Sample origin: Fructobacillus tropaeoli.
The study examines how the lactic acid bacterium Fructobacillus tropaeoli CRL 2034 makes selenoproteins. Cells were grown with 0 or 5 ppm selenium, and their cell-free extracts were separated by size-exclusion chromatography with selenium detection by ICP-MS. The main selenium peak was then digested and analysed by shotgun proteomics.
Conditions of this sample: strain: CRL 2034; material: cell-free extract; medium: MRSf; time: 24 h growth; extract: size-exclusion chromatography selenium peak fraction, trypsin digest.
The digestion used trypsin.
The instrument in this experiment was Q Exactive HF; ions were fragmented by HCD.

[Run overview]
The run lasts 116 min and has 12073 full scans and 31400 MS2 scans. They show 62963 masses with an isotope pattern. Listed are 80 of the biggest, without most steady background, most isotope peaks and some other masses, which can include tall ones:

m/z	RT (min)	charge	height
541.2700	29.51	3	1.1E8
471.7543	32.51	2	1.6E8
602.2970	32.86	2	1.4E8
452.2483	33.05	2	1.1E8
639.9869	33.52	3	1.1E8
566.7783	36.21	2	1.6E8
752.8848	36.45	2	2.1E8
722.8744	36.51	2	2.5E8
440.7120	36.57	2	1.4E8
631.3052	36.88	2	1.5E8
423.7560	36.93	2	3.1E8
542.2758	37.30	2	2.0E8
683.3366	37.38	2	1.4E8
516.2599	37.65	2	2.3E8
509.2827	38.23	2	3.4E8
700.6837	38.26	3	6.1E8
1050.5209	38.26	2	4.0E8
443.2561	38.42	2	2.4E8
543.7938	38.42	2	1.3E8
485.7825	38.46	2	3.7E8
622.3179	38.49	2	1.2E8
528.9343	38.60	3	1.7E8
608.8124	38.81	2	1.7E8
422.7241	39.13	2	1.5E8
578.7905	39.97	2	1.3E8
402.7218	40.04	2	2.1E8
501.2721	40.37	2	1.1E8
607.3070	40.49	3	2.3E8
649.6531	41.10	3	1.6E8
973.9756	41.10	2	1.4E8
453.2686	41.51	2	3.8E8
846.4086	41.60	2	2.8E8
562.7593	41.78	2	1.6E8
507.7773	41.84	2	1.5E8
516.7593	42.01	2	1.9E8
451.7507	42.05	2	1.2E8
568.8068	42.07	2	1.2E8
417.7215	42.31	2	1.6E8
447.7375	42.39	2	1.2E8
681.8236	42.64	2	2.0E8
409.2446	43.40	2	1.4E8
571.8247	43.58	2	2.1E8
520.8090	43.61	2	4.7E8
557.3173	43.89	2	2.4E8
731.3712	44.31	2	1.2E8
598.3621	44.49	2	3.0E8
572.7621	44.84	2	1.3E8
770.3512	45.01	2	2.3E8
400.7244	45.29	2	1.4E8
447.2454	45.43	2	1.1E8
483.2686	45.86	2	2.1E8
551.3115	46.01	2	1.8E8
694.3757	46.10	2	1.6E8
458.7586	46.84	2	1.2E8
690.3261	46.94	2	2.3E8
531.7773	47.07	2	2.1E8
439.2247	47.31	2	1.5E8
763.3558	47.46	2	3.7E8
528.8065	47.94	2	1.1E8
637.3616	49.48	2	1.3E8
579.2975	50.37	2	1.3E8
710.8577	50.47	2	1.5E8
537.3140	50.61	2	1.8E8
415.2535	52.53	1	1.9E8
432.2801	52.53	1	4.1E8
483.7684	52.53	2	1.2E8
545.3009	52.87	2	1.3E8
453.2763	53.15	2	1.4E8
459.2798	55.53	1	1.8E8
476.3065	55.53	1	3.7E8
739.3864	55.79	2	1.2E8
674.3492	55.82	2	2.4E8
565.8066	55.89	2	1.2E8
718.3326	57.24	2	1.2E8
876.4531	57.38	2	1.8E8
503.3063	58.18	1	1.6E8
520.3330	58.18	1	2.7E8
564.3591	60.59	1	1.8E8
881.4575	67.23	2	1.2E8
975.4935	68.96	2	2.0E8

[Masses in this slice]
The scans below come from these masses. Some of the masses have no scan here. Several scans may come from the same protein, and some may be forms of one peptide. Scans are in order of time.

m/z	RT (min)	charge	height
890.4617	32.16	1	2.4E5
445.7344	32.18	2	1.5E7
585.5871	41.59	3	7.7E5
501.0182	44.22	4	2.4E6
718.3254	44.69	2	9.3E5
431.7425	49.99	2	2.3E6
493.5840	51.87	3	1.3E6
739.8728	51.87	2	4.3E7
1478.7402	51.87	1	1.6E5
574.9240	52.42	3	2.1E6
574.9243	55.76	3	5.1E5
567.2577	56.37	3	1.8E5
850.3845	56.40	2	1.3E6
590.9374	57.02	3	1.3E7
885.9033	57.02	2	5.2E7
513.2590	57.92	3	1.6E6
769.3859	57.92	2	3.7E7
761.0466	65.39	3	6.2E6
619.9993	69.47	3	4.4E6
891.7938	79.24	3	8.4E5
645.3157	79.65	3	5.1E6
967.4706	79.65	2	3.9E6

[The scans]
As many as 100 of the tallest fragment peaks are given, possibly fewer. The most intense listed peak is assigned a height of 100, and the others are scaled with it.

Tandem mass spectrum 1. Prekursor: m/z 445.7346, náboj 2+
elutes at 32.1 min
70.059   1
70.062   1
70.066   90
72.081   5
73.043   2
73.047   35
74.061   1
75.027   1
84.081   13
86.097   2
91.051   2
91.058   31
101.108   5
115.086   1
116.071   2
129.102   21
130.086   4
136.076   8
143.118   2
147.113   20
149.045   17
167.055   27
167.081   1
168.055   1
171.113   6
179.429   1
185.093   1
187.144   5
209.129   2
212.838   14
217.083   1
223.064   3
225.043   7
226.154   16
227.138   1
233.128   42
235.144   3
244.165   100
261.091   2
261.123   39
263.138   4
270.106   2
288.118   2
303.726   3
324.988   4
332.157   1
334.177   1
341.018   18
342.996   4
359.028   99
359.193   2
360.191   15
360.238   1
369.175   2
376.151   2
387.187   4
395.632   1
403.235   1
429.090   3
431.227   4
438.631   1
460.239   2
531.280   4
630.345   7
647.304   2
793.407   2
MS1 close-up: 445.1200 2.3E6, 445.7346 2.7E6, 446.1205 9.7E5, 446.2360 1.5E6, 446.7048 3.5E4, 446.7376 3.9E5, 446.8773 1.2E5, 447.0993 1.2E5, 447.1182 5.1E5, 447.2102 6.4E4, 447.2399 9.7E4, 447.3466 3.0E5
Interpretation: PYVATDPK
Confidence: very strong
Labelled peaks:
244.165: y_2
70.066: P immonium
233.128: a_2
261.123: b_2
129.102: y_1-18
147.113: y_1
226.154: y_2-18
360.191: b_3
84.081: K-17 immonium
136.076: Y immonium
630.345: y_6
171.113: int. VA
101.108: K immonium
72.081: V immonium
263.138: int. YV
531.280: y_5
431.227: b_4
387.187: int. VATD
130.086: y_1-17
235.144: int. YV-28
143.118: int. VA-28
793.407: y_7
270.106: int. ATD-18
460.239: y_4
647.304: b_6
359.193: y_3
288.118: int. ATD
403.235: a_4
74.061: T immonium
334.177: int. YVA
227.138: y_2-17
217.083: int. TD

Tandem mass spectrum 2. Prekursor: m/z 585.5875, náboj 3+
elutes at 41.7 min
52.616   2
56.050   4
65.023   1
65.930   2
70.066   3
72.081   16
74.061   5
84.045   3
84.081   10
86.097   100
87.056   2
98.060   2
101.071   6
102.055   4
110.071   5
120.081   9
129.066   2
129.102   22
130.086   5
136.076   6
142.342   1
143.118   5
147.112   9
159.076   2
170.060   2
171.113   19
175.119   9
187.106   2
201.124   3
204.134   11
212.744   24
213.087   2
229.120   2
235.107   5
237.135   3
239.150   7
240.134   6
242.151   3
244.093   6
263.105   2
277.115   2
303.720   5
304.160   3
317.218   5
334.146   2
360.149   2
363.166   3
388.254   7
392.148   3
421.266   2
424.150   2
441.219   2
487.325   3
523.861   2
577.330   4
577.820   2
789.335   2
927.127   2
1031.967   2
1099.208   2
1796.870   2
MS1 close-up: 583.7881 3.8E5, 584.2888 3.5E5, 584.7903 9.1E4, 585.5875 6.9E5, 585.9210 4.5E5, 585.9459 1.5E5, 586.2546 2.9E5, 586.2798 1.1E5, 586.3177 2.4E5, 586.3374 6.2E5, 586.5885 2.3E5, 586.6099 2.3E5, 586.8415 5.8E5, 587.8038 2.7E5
Interpretation: LGADFEM[Oxidation]SVNSM[Oxidation]HER
Confidence: strong
Labelled peaks:
86.097: L/I immonium
171.113: b_2
72.081: V immonium
175.119: y_1
120.081: F immonium
101.071: int. GA-28
244.093: int. GAD
110.071: H immonium
143.118: a_2
102.055: E immonium
84.045: E-18 immonium
304.160: y_2
242.151: b_3
392.148: int. DFE
441.219: y_3
187.106: int. SV
789.335: y_6
87.056: N immonium
334.146: int. M[Oxidation]SV
129.066: int. GA
424.150: int. FEM[Oxidation]

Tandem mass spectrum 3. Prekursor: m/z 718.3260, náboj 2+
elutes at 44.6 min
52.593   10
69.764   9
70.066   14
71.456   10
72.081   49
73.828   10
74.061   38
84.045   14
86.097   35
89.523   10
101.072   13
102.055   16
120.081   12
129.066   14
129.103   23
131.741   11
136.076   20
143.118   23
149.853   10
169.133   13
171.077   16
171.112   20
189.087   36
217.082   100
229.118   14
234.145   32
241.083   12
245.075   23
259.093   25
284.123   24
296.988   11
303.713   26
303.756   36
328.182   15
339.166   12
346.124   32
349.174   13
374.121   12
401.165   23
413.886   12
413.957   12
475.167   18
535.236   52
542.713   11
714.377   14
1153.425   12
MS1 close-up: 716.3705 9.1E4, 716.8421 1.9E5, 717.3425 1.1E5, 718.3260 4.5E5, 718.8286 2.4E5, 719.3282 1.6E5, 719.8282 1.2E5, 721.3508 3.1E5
Interpretation: TDEEVDLVADDSK
Confidence: very strong
Labelled peaks:
217.082: b_2
535.236: y_5
72.081: V immonium
74.061: a_1
189.087: a_2
86.097: L/I immonium
234.145: y_2
346.124: b_3
259.093: int. EE
245.075: int. DE
143.118: int. VA-28
129.103: y_1-18
401.165: int. VADD
171.112: int. VA
475.167: b_4
102.055: E immonium
229.118: int. EV
84.045: E-18 immonium
349.174: y_3
241.083: int. EE-18
374.121: int. DEE

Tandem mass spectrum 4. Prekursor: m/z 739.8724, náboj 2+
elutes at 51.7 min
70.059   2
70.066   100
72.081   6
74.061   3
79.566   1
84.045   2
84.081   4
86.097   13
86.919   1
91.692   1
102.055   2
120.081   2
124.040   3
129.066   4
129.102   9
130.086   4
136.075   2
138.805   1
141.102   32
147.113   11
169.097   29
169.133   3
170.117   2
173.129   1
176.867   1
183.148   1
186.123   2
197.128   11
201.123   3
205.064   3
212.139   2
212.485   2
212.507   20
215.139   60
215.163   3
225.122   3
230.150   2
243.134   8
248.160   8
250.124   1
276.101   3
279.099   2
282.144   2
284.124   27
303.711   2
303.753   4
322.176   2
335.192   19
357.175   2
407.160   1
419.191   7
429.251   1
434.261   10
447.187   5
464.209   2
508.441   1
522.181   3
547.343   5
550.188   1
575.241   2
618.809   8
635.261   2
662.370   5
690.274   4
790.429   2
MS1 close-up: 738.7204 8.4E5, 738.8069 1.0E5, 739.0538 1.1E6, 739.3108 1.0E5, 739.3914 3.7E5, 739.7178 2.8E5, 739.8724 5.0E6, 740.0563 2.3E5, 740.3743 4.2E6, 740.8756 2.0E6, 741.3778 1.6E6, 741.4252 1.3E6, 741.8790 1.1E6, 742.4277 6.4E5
Interpretation: EIPADYQDIVSTK
Confidence: very strong
Labelled peaks:
70.066: P immonium
215.139: a_2
141.102: int. PA-28
169.097: int. PA
284.124: int. PAD
335.192: y_3
86.097: L/I immonium
147.113: y_1
434.261: y_4
129.102: y_1-18
243.134: b_2
618.809: y_11(2+)
248.160: y_2
72.081: V immonium
547.343: y_5
447.187: int. PADY
662.370: y_6
130.086: y_1-17
84.081: K-17 immonium
690.274: int. PADYQD
225.122: b_2-18
74.061: T immonium
522.181: int. DYQD
790.429: y_7
322.176: b_3-18
575.241: int. PADYQ
102.055: a_1
230.150: y_2-18
136.075: Y immonium
84.045: E-18 immonium
357.175: int. QDI
279.099: int. DY

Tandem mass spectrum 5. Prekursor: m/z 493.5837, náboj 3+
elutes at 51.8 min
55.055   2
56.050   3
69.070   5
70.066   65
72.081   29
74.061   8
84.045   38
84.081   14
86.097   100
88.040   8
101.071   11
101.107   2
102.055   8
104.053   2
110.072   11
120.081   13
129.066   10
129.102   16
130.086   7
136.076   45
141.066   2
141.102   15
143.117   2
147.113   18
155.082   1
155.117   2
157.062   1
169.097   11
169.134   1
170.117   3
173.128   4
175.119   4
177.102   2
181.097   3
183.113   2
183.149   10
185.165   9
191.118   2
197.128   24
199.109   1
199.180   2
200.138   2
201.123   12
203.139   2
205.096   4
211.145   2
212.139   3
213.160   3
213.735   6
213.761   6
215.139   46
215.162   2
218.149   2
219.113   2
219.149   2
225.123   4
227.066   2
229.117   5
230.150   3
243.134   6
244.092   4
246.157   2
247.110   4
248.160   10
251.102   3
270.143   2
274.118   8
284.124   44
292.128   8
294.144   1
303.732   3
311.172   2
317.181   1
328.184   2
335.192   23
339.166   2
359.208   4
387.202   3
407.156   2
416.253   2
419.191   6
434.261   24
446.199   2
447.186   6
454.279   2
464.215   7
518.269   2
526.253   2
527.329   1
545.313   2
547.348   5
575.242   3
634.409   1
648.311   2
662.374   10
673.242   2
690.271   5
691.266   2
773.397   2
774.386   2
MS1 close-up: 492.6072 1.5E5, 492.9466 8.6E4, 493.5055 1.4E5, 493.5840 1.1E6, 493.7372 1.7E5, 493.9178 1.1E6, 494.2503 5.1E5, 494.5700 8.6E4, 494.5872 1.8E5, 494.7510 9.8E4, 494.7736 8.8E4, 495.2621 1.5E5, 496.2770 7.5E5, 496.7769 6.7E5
The same neutral mass as scan 4, in a different charge state and at about the same time. The peaks in common include scan 4's b_2, y_1, y_2, y_3, y_4, y_5 and y_6.
Interpretation: EIPADYQDIVSTK
Confidence: very strong
Labelled peaks:
86.097: L/I immonium
70.066: P immonium
215.139: a_2
136.076: Y immonium
284.124: int. PAD
84.045: E-18 immonium
72.081: V immonium
434.261: y_4
335.192: y_3
147.113: y_1
129.102: y_1-18
141.102: int. PA-28
84.081: K-17 immonium
201.123: int. DI-28
169.097: int. PA
101.071: Q immonium
248.160: y_2
662.374: y_6
183.149: int. IP-28
185.165: int. IV-28
74.061: y_1(2+)
88.040: D immonium
292.128: int. YQ
102.055: a_1
130.086: y_1-17
243.134: b_2
447.186: int. PADY
229.117: int. DI
547.348: y_5
690.271: int. PADYQD
244.092: int. QD
225.123: b_2-18
575.242: int. PADYQ
230.150: y_2-18
213.160: int. IV
387.202: y_7-17(2+)
211.145: int. IP
407.156: int. DYQ
416.253: y_4-18
526.253: b_5
101.107: K immonium
328.184: int. DIV
773.397: y_7-17
317.181: y_3-18

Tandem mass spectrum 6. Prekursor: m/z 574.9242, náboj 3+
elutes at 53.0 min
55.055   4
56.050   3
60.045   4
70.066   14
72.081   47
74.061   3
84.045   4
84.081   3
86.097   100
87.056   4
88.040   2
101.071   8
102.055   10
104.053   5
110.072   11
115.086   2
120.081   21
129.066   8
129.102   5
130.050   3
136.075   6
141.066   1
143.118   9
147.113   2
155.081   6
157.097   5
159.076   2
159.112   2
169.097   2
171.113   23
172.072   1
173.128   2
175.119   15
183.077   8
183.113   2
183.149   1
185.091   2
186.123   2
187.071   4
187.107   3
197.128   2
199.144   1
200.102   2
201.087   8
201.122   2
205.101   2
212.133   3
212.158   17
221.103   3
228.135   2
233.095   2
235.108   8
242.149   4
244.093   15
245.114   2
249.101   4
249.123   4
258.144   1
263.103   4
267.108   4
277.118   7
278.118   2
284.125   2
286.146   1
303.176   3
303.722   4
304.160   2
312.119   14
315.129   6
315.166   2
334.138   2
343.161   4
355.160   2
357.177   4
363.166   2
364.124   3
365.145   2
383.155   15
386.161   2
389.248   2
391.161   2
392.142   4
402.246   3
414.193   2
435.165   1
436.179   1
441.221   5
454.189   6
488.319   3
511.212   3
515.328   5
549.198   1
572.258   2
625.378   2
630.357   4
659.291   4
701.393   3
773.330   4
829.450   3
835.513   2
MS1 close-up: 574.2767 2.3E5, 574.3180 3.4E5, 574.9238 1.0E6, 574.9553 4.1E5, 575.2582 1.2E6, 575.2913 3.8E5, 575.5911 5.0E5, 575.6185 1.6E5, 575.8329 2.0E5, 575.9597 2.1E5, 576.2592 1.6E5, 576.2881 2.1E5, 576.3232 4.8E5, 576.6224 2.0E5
Against scan 2, this peptide measures about 31.99 Da lighter. The peaks in common include scan 2's b_2, b_3, y_1, y_2 and y_3.
Interpretation: LGADFEMSVNSMHER
Confidence: very strong
Labelled peaks:
86.097: L/I immonium
72.081: V immonium
171.113: b_2
120.081: F immonium
175.119: y_1
244.093: int. GAD
110.072: H immonium
102.055: E immonium
143.118: a_2
101.071: int. GA-28
129.066: int. GA
235.108: int. DF-28
277.118: int. FE
104.053: M immonium
441.221: y_3
84.045: E-18 immonium
87.056: N immonium
263.103: int. DF
242.149: b_3
249.123: int. FE-28
267.108: int. HE
60.045: S immonium
357.177: b_4
187.071: int. AD
392.142: int. DFE
773.330: y_6
659.291: y_5
187.107: int. SV
304.160: y_2
159.112: int. SV-28
159.076: int. AD-28
572.258: y_4
169.097: int. SV-18
391.161: int. GADF
278.118: y_4-17(2+)
334.138: int. ADF
88.040: D immonium
286.146: y_2-18

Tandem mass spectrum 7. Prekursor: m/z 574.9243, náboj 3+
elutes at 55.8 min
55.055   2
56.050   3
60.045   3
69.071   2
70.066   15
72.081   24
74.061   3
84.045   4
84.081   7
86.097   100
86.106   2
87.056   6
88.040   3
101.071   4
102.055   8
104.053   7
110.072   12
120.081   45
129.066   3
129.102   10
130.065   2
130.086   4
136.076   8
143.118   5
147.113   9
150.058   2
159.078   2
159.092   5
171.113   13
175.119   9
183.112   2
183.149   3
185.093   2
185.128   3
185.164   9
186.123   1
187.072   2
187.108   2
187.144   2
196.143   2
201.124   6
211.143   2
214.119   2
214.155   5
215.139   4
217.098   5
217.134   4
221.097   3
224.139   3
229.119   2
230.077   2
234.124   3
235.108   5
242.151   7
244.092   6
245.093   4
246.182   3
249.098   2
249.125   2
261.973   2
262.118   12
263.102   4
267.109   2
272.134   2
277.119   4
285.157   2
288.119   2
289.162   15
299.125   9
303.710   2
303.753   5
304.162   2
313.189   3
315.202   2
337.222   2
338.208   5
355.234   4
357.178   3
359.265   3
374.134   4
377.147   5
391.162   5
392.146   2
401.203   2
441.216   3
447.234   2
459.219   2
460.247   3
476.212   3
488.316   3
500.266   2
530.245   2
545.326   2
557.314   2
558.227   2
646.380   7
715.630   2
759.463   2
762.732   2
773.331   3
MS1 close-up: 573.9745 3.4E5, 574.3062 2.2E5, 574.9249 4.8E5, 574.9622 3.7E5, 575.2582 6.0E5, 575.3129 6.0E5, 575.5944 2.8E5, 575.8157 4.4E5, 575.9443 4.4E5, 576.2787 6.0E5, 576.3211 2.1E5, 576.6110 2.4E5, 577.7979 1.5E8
Same precursor as scan 6, but 3 min later. Recurring here: that scan's b_2, b_3, b_4, y_1, y_2, y_3 and y_6.
Interpretation: LGADFEMSVNSMHER
Confidence: very strong
Labelled peaks:
86.097: L/I immonium
120.081: F immonium
72.081: V immonium
171.113: b_2
110.072: H immonium
175.119: y_1
102.055: E immonium
242.151: b_3
104.053: M immonium
87.056: N immonium
244.092: int. GAD
214.155: a_3
235.108: int. DF-28
391.162: int. GADF
143.118: a_2
84.045: E-18 immonium
277.119: int. FE
101.071: int. GA-28
263.102: int. DF
374.134: int. DFE-18
88.040: D immonium
60.045: S immonium
129.066: int. GA
224.139: b_3-18
441.216: y_3
773.331: y_6
357.178: b_4
249.098: int. HE-18
159.078: int. AD-28
267.109: int. HE
392.146: int. DFE
304.162: y_2
214.119: int. VN
187.108: int. SV
187.072: int. AD
249.125: int. FE-28
186.123: int. VN-28

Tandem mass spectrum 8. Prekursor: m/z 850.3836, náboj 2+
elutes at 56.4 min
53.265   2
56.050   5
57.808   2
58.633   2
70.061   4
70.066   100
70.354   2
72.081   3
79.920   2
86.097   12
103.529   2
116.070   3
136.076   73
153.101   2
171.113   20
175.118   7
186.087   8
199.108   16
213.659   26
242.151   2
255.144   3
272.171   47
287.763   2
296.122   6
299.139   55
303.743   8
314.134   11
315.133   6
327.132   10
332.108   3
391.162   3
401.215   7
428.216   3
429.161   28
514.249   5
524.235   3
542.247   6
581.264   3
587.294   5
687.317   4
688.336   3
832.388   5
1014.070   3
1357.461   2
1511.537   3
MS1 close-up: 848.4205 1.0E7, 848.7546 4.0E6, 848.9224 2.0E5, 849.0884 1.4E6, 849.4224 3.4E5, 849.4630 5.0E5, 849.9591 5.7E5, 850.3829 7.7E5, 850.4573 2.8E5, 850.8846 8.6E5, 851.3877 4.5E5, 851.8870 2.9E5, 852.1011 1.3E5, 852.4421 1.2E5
Interpretation: YYPTDDLGSTWEPR
Confidence: very strong
Labelled peaks:
70.066: P immonium
136.076: Y immonium
299.139: a_2
272.171: y_2
429.161: int. PTDD
171.113: int. LG
199.108: int. PT
86.097: L/I immonium
314.134: int. PTD
327.132: b_2
401.215: y_3
175.118: y_1
296.122: int. PTD-18
542.247: int. PTDDL
587.294: y_4
832.388: y_7
687.317: y_12(2+)
255.144: y_2-17
688.336: y_5
332.108: int. TDD

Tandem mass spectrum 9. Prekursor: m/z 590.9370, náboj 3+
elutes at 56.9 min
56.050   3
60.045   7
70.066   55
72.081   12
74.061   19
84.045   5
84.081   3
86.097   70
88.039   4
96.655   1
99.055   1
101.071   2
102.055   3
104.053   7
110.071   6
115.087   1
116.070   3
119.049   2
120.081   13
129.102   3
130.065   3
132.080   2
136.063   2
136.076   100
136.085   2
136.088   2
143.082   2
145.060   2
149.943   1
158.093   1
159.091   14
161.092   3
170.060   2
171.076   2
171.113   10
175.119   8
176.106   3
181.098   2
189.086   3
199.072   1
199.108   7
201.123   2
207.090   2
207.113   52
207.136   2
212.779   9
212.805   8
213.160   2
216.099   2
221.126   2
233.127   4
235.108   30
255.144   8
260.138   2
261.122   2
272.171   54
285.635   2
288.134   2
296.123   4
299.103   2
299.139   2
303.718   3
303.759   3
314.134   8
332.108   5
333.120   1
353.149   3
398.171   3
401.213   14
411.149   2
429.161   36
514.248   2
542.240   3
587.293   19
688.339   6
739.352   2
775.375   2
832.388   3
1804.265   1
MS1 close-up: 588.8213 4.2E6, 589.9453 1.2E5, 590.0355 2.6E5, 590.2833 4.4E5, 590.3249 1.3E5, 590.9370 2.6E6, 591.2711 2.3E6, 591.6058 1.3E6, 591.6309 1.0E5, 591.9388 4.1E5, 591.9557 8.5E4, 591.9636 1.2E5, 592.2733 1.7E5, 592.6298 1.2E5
Against scan 8, this peptide measures about 71.04 Da heavier. Recurring here: scan 8's y_1, y_2, y_3, y_4, y_5 and y_7. Shifted by that mass: scan 8's b_2 to 398.171 (b_3 here).
Interpretation: AYYPTDDLGSTWEPR
Confidence: very strong
Labelled peaks:
136.076: Y immonium
86.097: L/I immonium
70.066: P immonium
272.171: y_2
207.113: a_2
429.161: int. PTDD
235.108: b_2
587.293: y_4
74.061: T immonium
159.091: W immonium
401.213: y_3
171.113: int. LG
175.119: y_1
255.144: y_2-17
314.134: int. PTD
60.045: S immonium
199.108: int. PT
688.339: y_5
84.045: E-18 immonium
332.108: int. TDD
88.039: D immonium
233.127: int. YP-28
296.123: int. PTD-18
832.388: y_7
189.086: int. ST
398.171: b_3
161.092: int. ST-28
102.055: E immonium
171.076: int. ST-18
261.122: int. YP
288.134: int. TW
145.060: int. GS
775.375: y_6
260.138: int. TW-28
285.635: y_4-17(2+)
181.098: int. PT-18
158.093: y_1-17

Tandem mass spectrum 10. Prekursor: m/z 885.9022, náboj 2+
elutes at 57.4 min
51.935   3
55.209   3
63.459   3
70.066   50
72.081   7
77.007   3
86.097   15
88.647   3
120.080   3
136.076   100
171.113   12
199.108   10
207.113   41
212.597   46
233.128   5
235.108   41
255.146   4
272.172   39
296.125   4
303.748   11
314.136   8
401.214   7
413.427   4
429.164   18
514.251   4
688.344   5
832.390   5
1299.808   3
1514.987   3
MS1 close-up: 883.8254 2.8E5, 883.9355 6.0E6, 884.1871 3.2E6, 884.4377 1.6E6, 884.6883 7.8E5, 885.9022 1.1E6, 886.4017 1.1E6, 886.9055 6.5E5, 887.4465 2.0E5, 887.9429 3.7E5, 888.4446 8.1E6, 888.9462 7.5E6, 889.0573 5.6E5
The same neutral mass as scan 9, in a different charge state and at about the same time. The peaks in common include scan 9's b_2, y_2, y_3, y_5 and y_7.
Interpretation: AYYPTDDLGSTWEPR
Confidence: strong
Labelled peaks:
136.076: Y immonium
70.066: P immonium
207.113: a_2
235.108: b_2
272.172: y_2
429.164: int. PTDD
86.097: L/I immonium
171.113: int. LG
199.108: int. PT
314.136: int. PTD
401.214: y_3
832.390: y_7
688.344: y_5
255.146: y_2-17
296.125: int. PTD-18

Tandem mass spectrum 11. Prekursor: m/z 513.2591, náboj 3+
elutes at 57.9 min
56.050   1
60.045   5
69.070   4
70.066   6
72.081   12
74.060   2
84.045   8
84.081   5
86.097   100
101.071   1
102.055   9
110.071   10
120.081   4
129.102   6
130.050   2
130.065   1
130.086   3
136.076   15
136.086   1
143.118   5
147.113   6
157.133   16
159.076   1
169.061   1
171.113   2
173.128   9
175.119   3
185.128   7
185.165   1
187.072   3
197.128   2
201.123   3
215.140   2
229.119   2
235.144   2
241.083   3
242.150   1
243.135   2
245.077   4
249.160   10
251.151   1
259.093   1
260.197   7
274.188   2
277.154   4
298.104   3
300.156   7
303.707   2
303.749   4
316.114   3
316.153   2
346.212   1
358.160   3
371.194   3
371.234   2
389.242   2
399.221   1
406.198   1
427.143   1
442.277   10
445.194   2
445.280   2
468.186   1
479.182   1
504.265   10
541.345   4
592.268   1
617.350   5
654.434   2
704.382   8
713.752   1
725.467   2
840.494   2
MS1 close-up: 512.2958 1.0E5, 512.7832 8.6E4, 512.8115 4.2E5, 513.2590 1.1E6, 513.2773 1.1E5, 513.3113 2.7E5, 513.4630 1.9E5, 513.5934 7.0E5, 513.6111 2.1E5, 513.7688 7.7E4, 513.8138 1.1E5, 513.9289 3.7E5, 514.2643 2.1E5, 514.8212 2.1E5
Interpretation: YLEGEEISIDELK
Confidence: very strong
Labelled peaks:
86.097: L/I immonium
136.076: Y immonium
504.265: y_4
249.160: a_2
102.055: E immonium
173.128: int. IS-28
704.382: y_6
84.045: E-18 immonium
260.197: y_2
129.102: y_1-18
147.113: y_1
60.045: S immonium
617.350: y_5
84.081: K-17 immonium
245.077: int. DE
277.154: b_2
358.160: int. IDE
201.123: int. IS
241.083: int. EE-18
298.104: int. EGE-18
316.114: int. EGE
187.072: int. EG
130.086: y_1-17
229.119: int. ID
445.194: int. SIDE
316.153: int. SID
389.242: y_3
243.135: int. LE
74.060: y_1(2+)
215.140: int. LE-28
406.198: b_3
259.093: int. EE
169.061: int. EG-18
159.076: int. EG-28
Probably co-isolated: AIDALVPIGR [z=2] - y_1 175.119, b_2 185.128, b_3 300.156, b_4 371.194, y_4 442.277, y_5 541.345, y_6 654.434, y_7 725.467, y_8 840.494

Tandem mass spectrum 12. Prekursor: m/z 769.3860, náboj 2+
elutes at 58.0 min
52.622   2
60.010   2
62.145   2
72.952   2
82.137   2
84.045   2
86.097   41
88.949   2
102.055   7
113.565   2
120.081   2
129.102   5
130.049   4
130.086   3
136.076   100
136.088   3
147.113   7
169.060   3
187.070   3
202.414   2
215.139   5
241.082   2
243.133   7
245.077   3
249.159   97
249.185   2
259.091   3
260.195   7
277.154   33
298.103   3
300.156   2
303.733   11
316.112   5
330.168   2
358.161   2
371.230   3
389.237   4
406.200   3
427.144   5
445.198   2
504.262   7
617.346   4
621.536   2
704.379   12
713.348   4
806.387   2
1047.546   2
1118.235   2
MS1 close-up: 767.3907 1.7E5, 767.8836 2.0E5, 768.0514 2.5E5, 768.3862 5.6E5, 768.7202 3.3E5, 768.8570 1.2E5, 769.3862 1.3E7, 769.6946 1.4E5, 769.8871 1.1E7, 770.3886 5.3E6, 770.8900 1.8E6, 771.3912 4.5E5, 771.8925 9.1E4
Same neutral mass as scan 11, in a different charge state and at about the same time. The peaks in common include that scan's b_2, b_3, y_1, y_2, y_3, y_4, y_5 and y_6.
Interpretation: YLEGEEISIDELK
Confidence: very strong
Labelled peaks:
136.076: Y immonium
249.159: a_2
86.097: L/I immonium
277.154: b_2
704.379: y_6
260.195: y_2
102.055: E immonium
147.113: y_1
504.262: y_4
243.133: int. LE
129.102: y_1-18
215.139: int. LE-28
316.112: int. EGE
389.237: y_3
617.346: y_5
406.200: b_3
187.070: int. EG
298.103: int. EGE-18
130.086: y_1-17
169.060: int. EG-18
245.077: int. DE
259.091: int. EE
371.230: y_3-18
84.045: E-18 immonium
241.082: int. EE-18
445.198: b_4-18
358.161: int. IDE
300.156: int. LEG

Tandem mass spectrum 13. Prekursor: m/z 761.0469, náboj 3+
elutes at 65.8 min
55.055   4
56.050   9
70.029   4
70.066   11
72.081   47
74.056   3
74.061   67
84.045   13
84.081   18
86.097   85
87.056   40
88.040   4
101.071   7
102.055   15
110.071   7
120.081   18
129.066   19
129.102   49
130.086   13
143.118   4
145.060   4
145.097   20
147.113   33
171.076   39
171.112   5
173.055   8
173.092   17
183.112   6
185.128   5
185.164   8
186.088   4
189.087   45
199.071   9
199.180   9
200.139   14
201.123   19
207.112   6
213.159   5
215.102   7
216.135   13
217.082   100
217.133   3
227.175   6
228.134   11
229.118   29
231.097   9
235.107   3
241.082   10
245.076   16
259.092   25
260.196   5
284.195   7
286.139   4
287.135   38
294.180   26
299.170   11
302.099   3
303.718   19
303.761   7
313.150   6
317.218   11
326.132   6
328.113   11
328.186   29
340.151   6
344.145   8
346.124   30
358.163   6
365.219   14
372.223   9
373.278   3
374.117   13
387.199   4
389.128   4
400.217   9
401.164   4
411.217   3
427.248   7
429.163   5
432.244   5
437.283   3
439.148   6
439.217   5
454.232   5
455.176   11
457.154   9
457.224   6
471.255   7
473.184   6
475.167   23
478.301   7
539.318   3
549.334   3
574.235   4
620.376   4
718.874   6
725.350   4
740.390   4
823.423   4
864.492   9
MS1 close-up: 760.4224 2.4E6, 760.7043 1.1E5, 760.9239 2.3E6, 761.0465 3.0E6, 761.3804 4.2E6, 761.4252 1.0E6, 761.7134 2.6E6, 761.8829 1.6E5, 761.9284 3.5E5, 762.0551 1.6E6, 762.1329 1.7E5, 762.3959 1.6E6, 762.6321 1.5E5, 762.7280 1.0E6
Against scan 3, this peptide measures about 845.48 Da heavier. Recurring here: that scan's b_2, b_3 and b_4.
Interpretation: TDEEVDLVADDSKPFAALAFK
Confidence: very strong
Labelled peaks:
217.082: b_2
86.097: L/I immonium
74.061: y_1(2+)
129.102: y_1-18
72.081: V immonium
189.087: a_2
147.113: y_1
346.124: b_3
328.186: int. VDL
229.118: int. EV
294.180: y_2
259.092: int. EE
475.167: b_4
201.123: int. EV-28
120.081: F immonium
84.081: K-17 immonium
245.076: int. DE
102.055: E immonium
365.219: y_3
130.086: y_1-17
374.117: int. DEE
216.135: int. SK
84.045: E-18 immonium
328.113: b_3-18
70.066: P immonium
241.082: int. EE-18
199.071: b_2-18
231.097: int. EE-28
457.154: b_4-18
864.492: y_8
344.145: int. EVD
185.164: int. LV-28
478.301: y_4
284.195: int. LVA
215.102: int. VD
183.112: y_3(2+)
326.132: int. EVD-18
473.184: int. DEEV
358.163: int. EEV
340.151: int. EEV-18
171.112: int. VA
185.128: int. AL
213.159: int. LV
620.376: y_6
286.139: int. VAD
143.118: int. VA-28
401.164: int. VADD
574.235: b_5
387.199: int. PFAA
389.128: int. ADDS
740.390: y_14(2+)
88.040: D immonium
549.334: y_5
302.099: int. ADD
Probably co-isolated: TANIALLVYEDGIK [z=2] - b_2 173.092, y_2 260.196, b_3 287.135, y_3 317.218, b_4 400.217, y_4 432.244, b_5 471.255, y_7 823.423

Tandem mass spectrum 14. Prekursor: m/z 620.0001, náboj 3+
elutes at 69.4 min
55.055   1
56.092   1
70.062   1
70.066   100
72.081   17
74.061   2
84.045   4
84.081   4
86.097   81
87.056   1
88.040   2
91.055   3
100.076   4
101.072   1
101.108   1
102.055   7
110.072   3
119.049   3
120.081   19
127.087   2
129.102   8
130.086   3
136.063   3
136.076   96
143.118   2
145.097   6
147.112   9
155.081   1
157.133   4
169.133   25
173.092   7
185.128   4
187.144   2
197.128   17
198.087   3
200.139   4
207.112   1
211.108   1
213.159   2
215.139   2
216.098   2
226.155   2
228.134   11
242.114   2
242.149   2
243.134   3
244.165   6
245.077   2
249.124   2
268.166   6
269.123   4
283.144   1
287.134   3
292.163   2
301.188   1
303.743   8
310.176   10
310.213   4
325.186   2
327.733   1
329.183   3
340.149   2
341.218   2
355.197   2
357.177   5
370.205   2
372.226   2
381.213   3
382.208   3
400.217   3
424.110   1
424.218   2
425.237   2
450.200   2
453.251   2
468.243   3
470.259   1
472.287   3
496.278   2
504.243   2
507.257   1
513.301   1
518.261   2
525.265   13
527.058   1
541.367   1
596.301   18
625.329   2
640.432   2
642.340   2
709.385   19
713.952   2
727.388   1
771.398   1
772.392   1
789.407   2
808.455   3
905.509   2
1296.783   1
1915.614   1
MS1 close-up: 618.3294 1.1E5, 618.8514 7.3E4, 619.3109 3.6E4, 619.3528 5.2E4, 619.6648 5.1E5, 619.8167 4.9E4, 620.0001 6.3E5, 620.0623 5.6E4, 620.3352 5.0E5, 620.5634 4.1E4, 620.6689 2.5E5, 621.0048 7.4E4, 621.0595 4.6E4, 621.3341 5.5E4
Interpretation: ATLNLEFYPVLAGSAYK selected as M+1
Confidence: very strong
Labelled peaks:
70.066: P immonium
136.076: Y immonium
86.097: L/I immonium
169.133: int. PV-28
709.385: y_7
120.081: F immonium
596.301: y_6
72.081: V immonium
197.128: int. PV
525.265: y_5
228.134: int. LN
310.176: y_2
147.112: y_1
129.102: y_1-18
102.055: E immonium
173.092: b_2
145.097: a_2
268.166: b_3-18
357.177: int. NLE
310.213: int. PVL
185.128: int. LA
200.139: int. LN-28
84.081: K-17 immonium
157.133: int. LA-28
84.045: E-18 immonium
243.134: int. LE
329.183: int. TLN
381.213: y_3
198.087: int. AGS-18
382.208: b_4-18
468.243: y_4
130.086: y_1-17
400.217: b_4
287.134: int. AGSA
808.455: y_8
453.251: y_9(2+)
905.509: y_9
341.218: int. LNL
504.243: int. NLEF
642.340: b_6
187.144: int. TL-28
74.061: y_1(2+)
213.159: int. VL
215.139: int. TL
242.149: int. LAG
789.407: b_7
496.278: b_5-17
216.098: int. AGS
355.197: y_7(2+)
292.163: y_2-18
87.056: N immonium
155.081: b_2-18
772.392: b_7-17
771.398: b_7-18
101.108: K immonium
507.257: y_5-18
470.259: int. LNLE
513.301: b_5

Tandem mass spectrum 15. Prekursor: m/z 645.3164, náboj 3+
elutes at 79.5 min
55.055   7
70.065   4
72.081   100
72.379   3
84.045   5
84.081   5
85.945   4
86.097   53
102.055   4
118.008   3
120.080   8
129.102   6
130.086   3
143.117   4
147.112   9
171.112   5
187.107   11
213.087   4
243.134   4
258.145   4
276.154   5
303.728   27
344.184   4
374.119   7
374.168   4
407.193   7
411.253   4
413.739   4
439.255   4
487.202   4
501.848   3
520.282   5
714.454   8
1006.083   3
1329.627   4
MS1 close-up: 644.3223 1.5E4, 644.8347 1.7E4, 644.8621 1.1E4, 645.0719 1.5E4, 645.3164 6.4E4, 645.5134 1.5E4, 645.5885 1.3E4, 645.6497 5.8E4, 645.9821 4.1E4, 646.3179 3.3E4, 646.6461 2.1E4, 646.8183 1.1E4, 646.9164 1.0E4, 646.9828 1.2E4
Interpretation: ETLIEAVADVDEELMEK
Confidence: strong
Labelled peaks:
72.081: V immonium
86.097: L/I immonium
147.112: y_1
407.193: y_3
374.119: int. DEE
129.102: y_1-18
84.045: E-18 immonium
84.081: K-17 immonium
520.282: y_4
276.154: y_2
171.112: int. AV
439.255: b_4-18
102.055: a_1
243.134: int. IE
143.117: int. AV-28
258.145: y_2-18
487.202: int. DEEL
213.087: b_2-18
344.184: b_3
130.086: y_1-17

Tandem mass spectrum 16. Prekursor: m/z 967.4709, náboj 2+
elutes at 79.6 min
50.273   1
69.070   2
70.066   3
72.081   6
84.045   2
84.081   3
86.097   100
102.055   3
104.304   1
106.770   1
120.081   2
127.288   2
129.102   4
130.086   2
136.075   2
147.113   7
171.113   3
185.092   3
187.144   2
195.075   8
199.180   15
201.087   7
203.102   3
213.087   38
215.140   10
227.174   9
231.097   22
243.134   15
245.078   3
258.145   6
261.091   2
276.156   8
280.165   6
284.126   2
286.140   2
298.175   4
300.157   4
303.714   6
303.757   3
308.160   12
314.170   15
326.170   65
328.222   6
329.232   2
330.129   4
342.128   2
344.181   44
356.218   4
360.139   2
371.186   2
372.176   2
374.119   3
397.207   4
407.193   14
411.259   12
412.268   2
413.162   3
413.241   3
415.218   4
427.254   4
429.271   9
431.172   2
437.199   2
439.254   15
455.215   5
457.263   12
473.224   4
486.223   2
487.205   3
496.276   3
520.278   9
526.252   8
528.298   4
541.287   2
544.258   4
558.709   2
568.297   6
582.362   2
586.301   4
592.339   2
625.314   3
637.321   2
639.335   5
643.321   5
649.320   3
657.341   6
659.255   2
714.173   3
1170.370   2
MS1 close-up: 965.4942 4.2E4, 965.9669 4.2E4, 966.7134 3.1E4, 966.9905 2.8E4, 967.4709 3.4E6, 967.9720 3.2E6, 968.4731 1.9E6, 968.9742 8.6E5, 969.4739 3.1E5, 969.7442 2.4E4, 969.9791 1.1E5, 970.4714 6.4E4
Same neutral mass as scan 15, in a different charge state and at about the same time. The peaks in common include scan 15's b_3, y_1, y_2, y_3 and y_4.
Interpretation: ETLIEAVADVDEELMEK
Confidence: very strong
Labelled peaks:
86.097: L/I immonium
326.170: b_3-18
344.181: b_3
213.087: b_2-18
231.097: b_2
243.134: int. IE
439.254: b_4-18
199.180: int. LI-28
314.170: int. IEA
407.193: y_3
457.263: b_4
215.140: int. TL
520.278: y_4
429.271: a_4
227.174: int. LI
276.156: y_2
147.113: y_1
201.087: int. EA
258.145: y_2-18
568.297: b_5-18
657.341: b_6
328.222: int. TLI
72.081: V immonium
639.335: b_6-18
356.218: int. LIE
586.301: b_5
300.157: int. EAV
129.102: y_1-18
330.129: int. DVD
427.254: int. LIEA
84.081: K-17 immonium
171.113: int. AV
245.078: int. DE
203.102: a_2
374.119: int. DEE
413.241: int. IEAV
649.320: y_5
102.055: a_1
487.205: int. DEEL
372.176: int. EEL
130.086: y_1-17
187.144: int. TL-28
286.140: int. VAD
261.091: int. ME
84.045: E-18 immonium

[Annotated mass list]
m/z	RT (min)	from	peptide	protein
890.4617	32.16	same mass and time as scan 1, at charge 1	PYVATDPK	fusA
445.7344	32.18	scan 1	PYVATDPK	fusA
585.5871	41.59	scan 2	LGADFEM[Oxidation]SVNSM[Oxidation]HER	fusA
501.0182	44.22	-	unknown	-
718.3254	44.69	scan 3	TDEEVDLVADDSK	fusA
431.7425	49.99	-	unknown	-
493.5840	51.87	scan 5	EIPADYQDIVSTK	fusA
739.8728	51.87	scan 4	EIPADYQDIVSTK	fusA
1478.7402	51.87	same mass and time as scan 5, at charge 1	EIPADYQDIVSTK	fusA
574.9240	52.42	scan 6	LGADFEMSVNSMHER	fusA
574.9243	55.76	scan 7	LGADFEMSVNSMHER	fusA
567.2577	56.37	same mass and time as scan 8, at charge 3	YYPTDDLGSTWEPR	fusA
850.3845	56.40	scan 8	YYPTDDLGSTWEPR	fusA
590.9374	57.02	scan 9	AYYPTDDLGSTWEPR	fusA
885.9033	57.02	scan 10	AYYPTDDLGSTWEPR	fusA
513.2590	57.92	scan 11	YLEGEEISIDELK	fusA
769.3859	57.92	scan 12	YLEGEEISIDELK	fusA
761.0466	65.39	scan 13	TDEEVDLVADDSKPFAALAFK	fusA
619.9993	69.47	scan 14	ATLNLEFYPVLAGSAYK selected as M+1	fusA
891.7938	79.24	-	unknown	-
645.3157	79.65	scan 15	ETLIEAVADVDEELMEK	fusA
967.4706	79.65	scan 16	ETLIEAVADVDEELMEK	fusA

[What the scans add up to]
- Scans 1, 2, 3, 4, 5, 6, 7, 8, 9, 10, 11, 12, 13, 14, 15 and 16: 10 peptides of Elongation factor G (fusA, A0A3F3HA15). These scans cover residues 150-164, 193-220, 222-251, 257-273 and 296-324 of its 703 residues.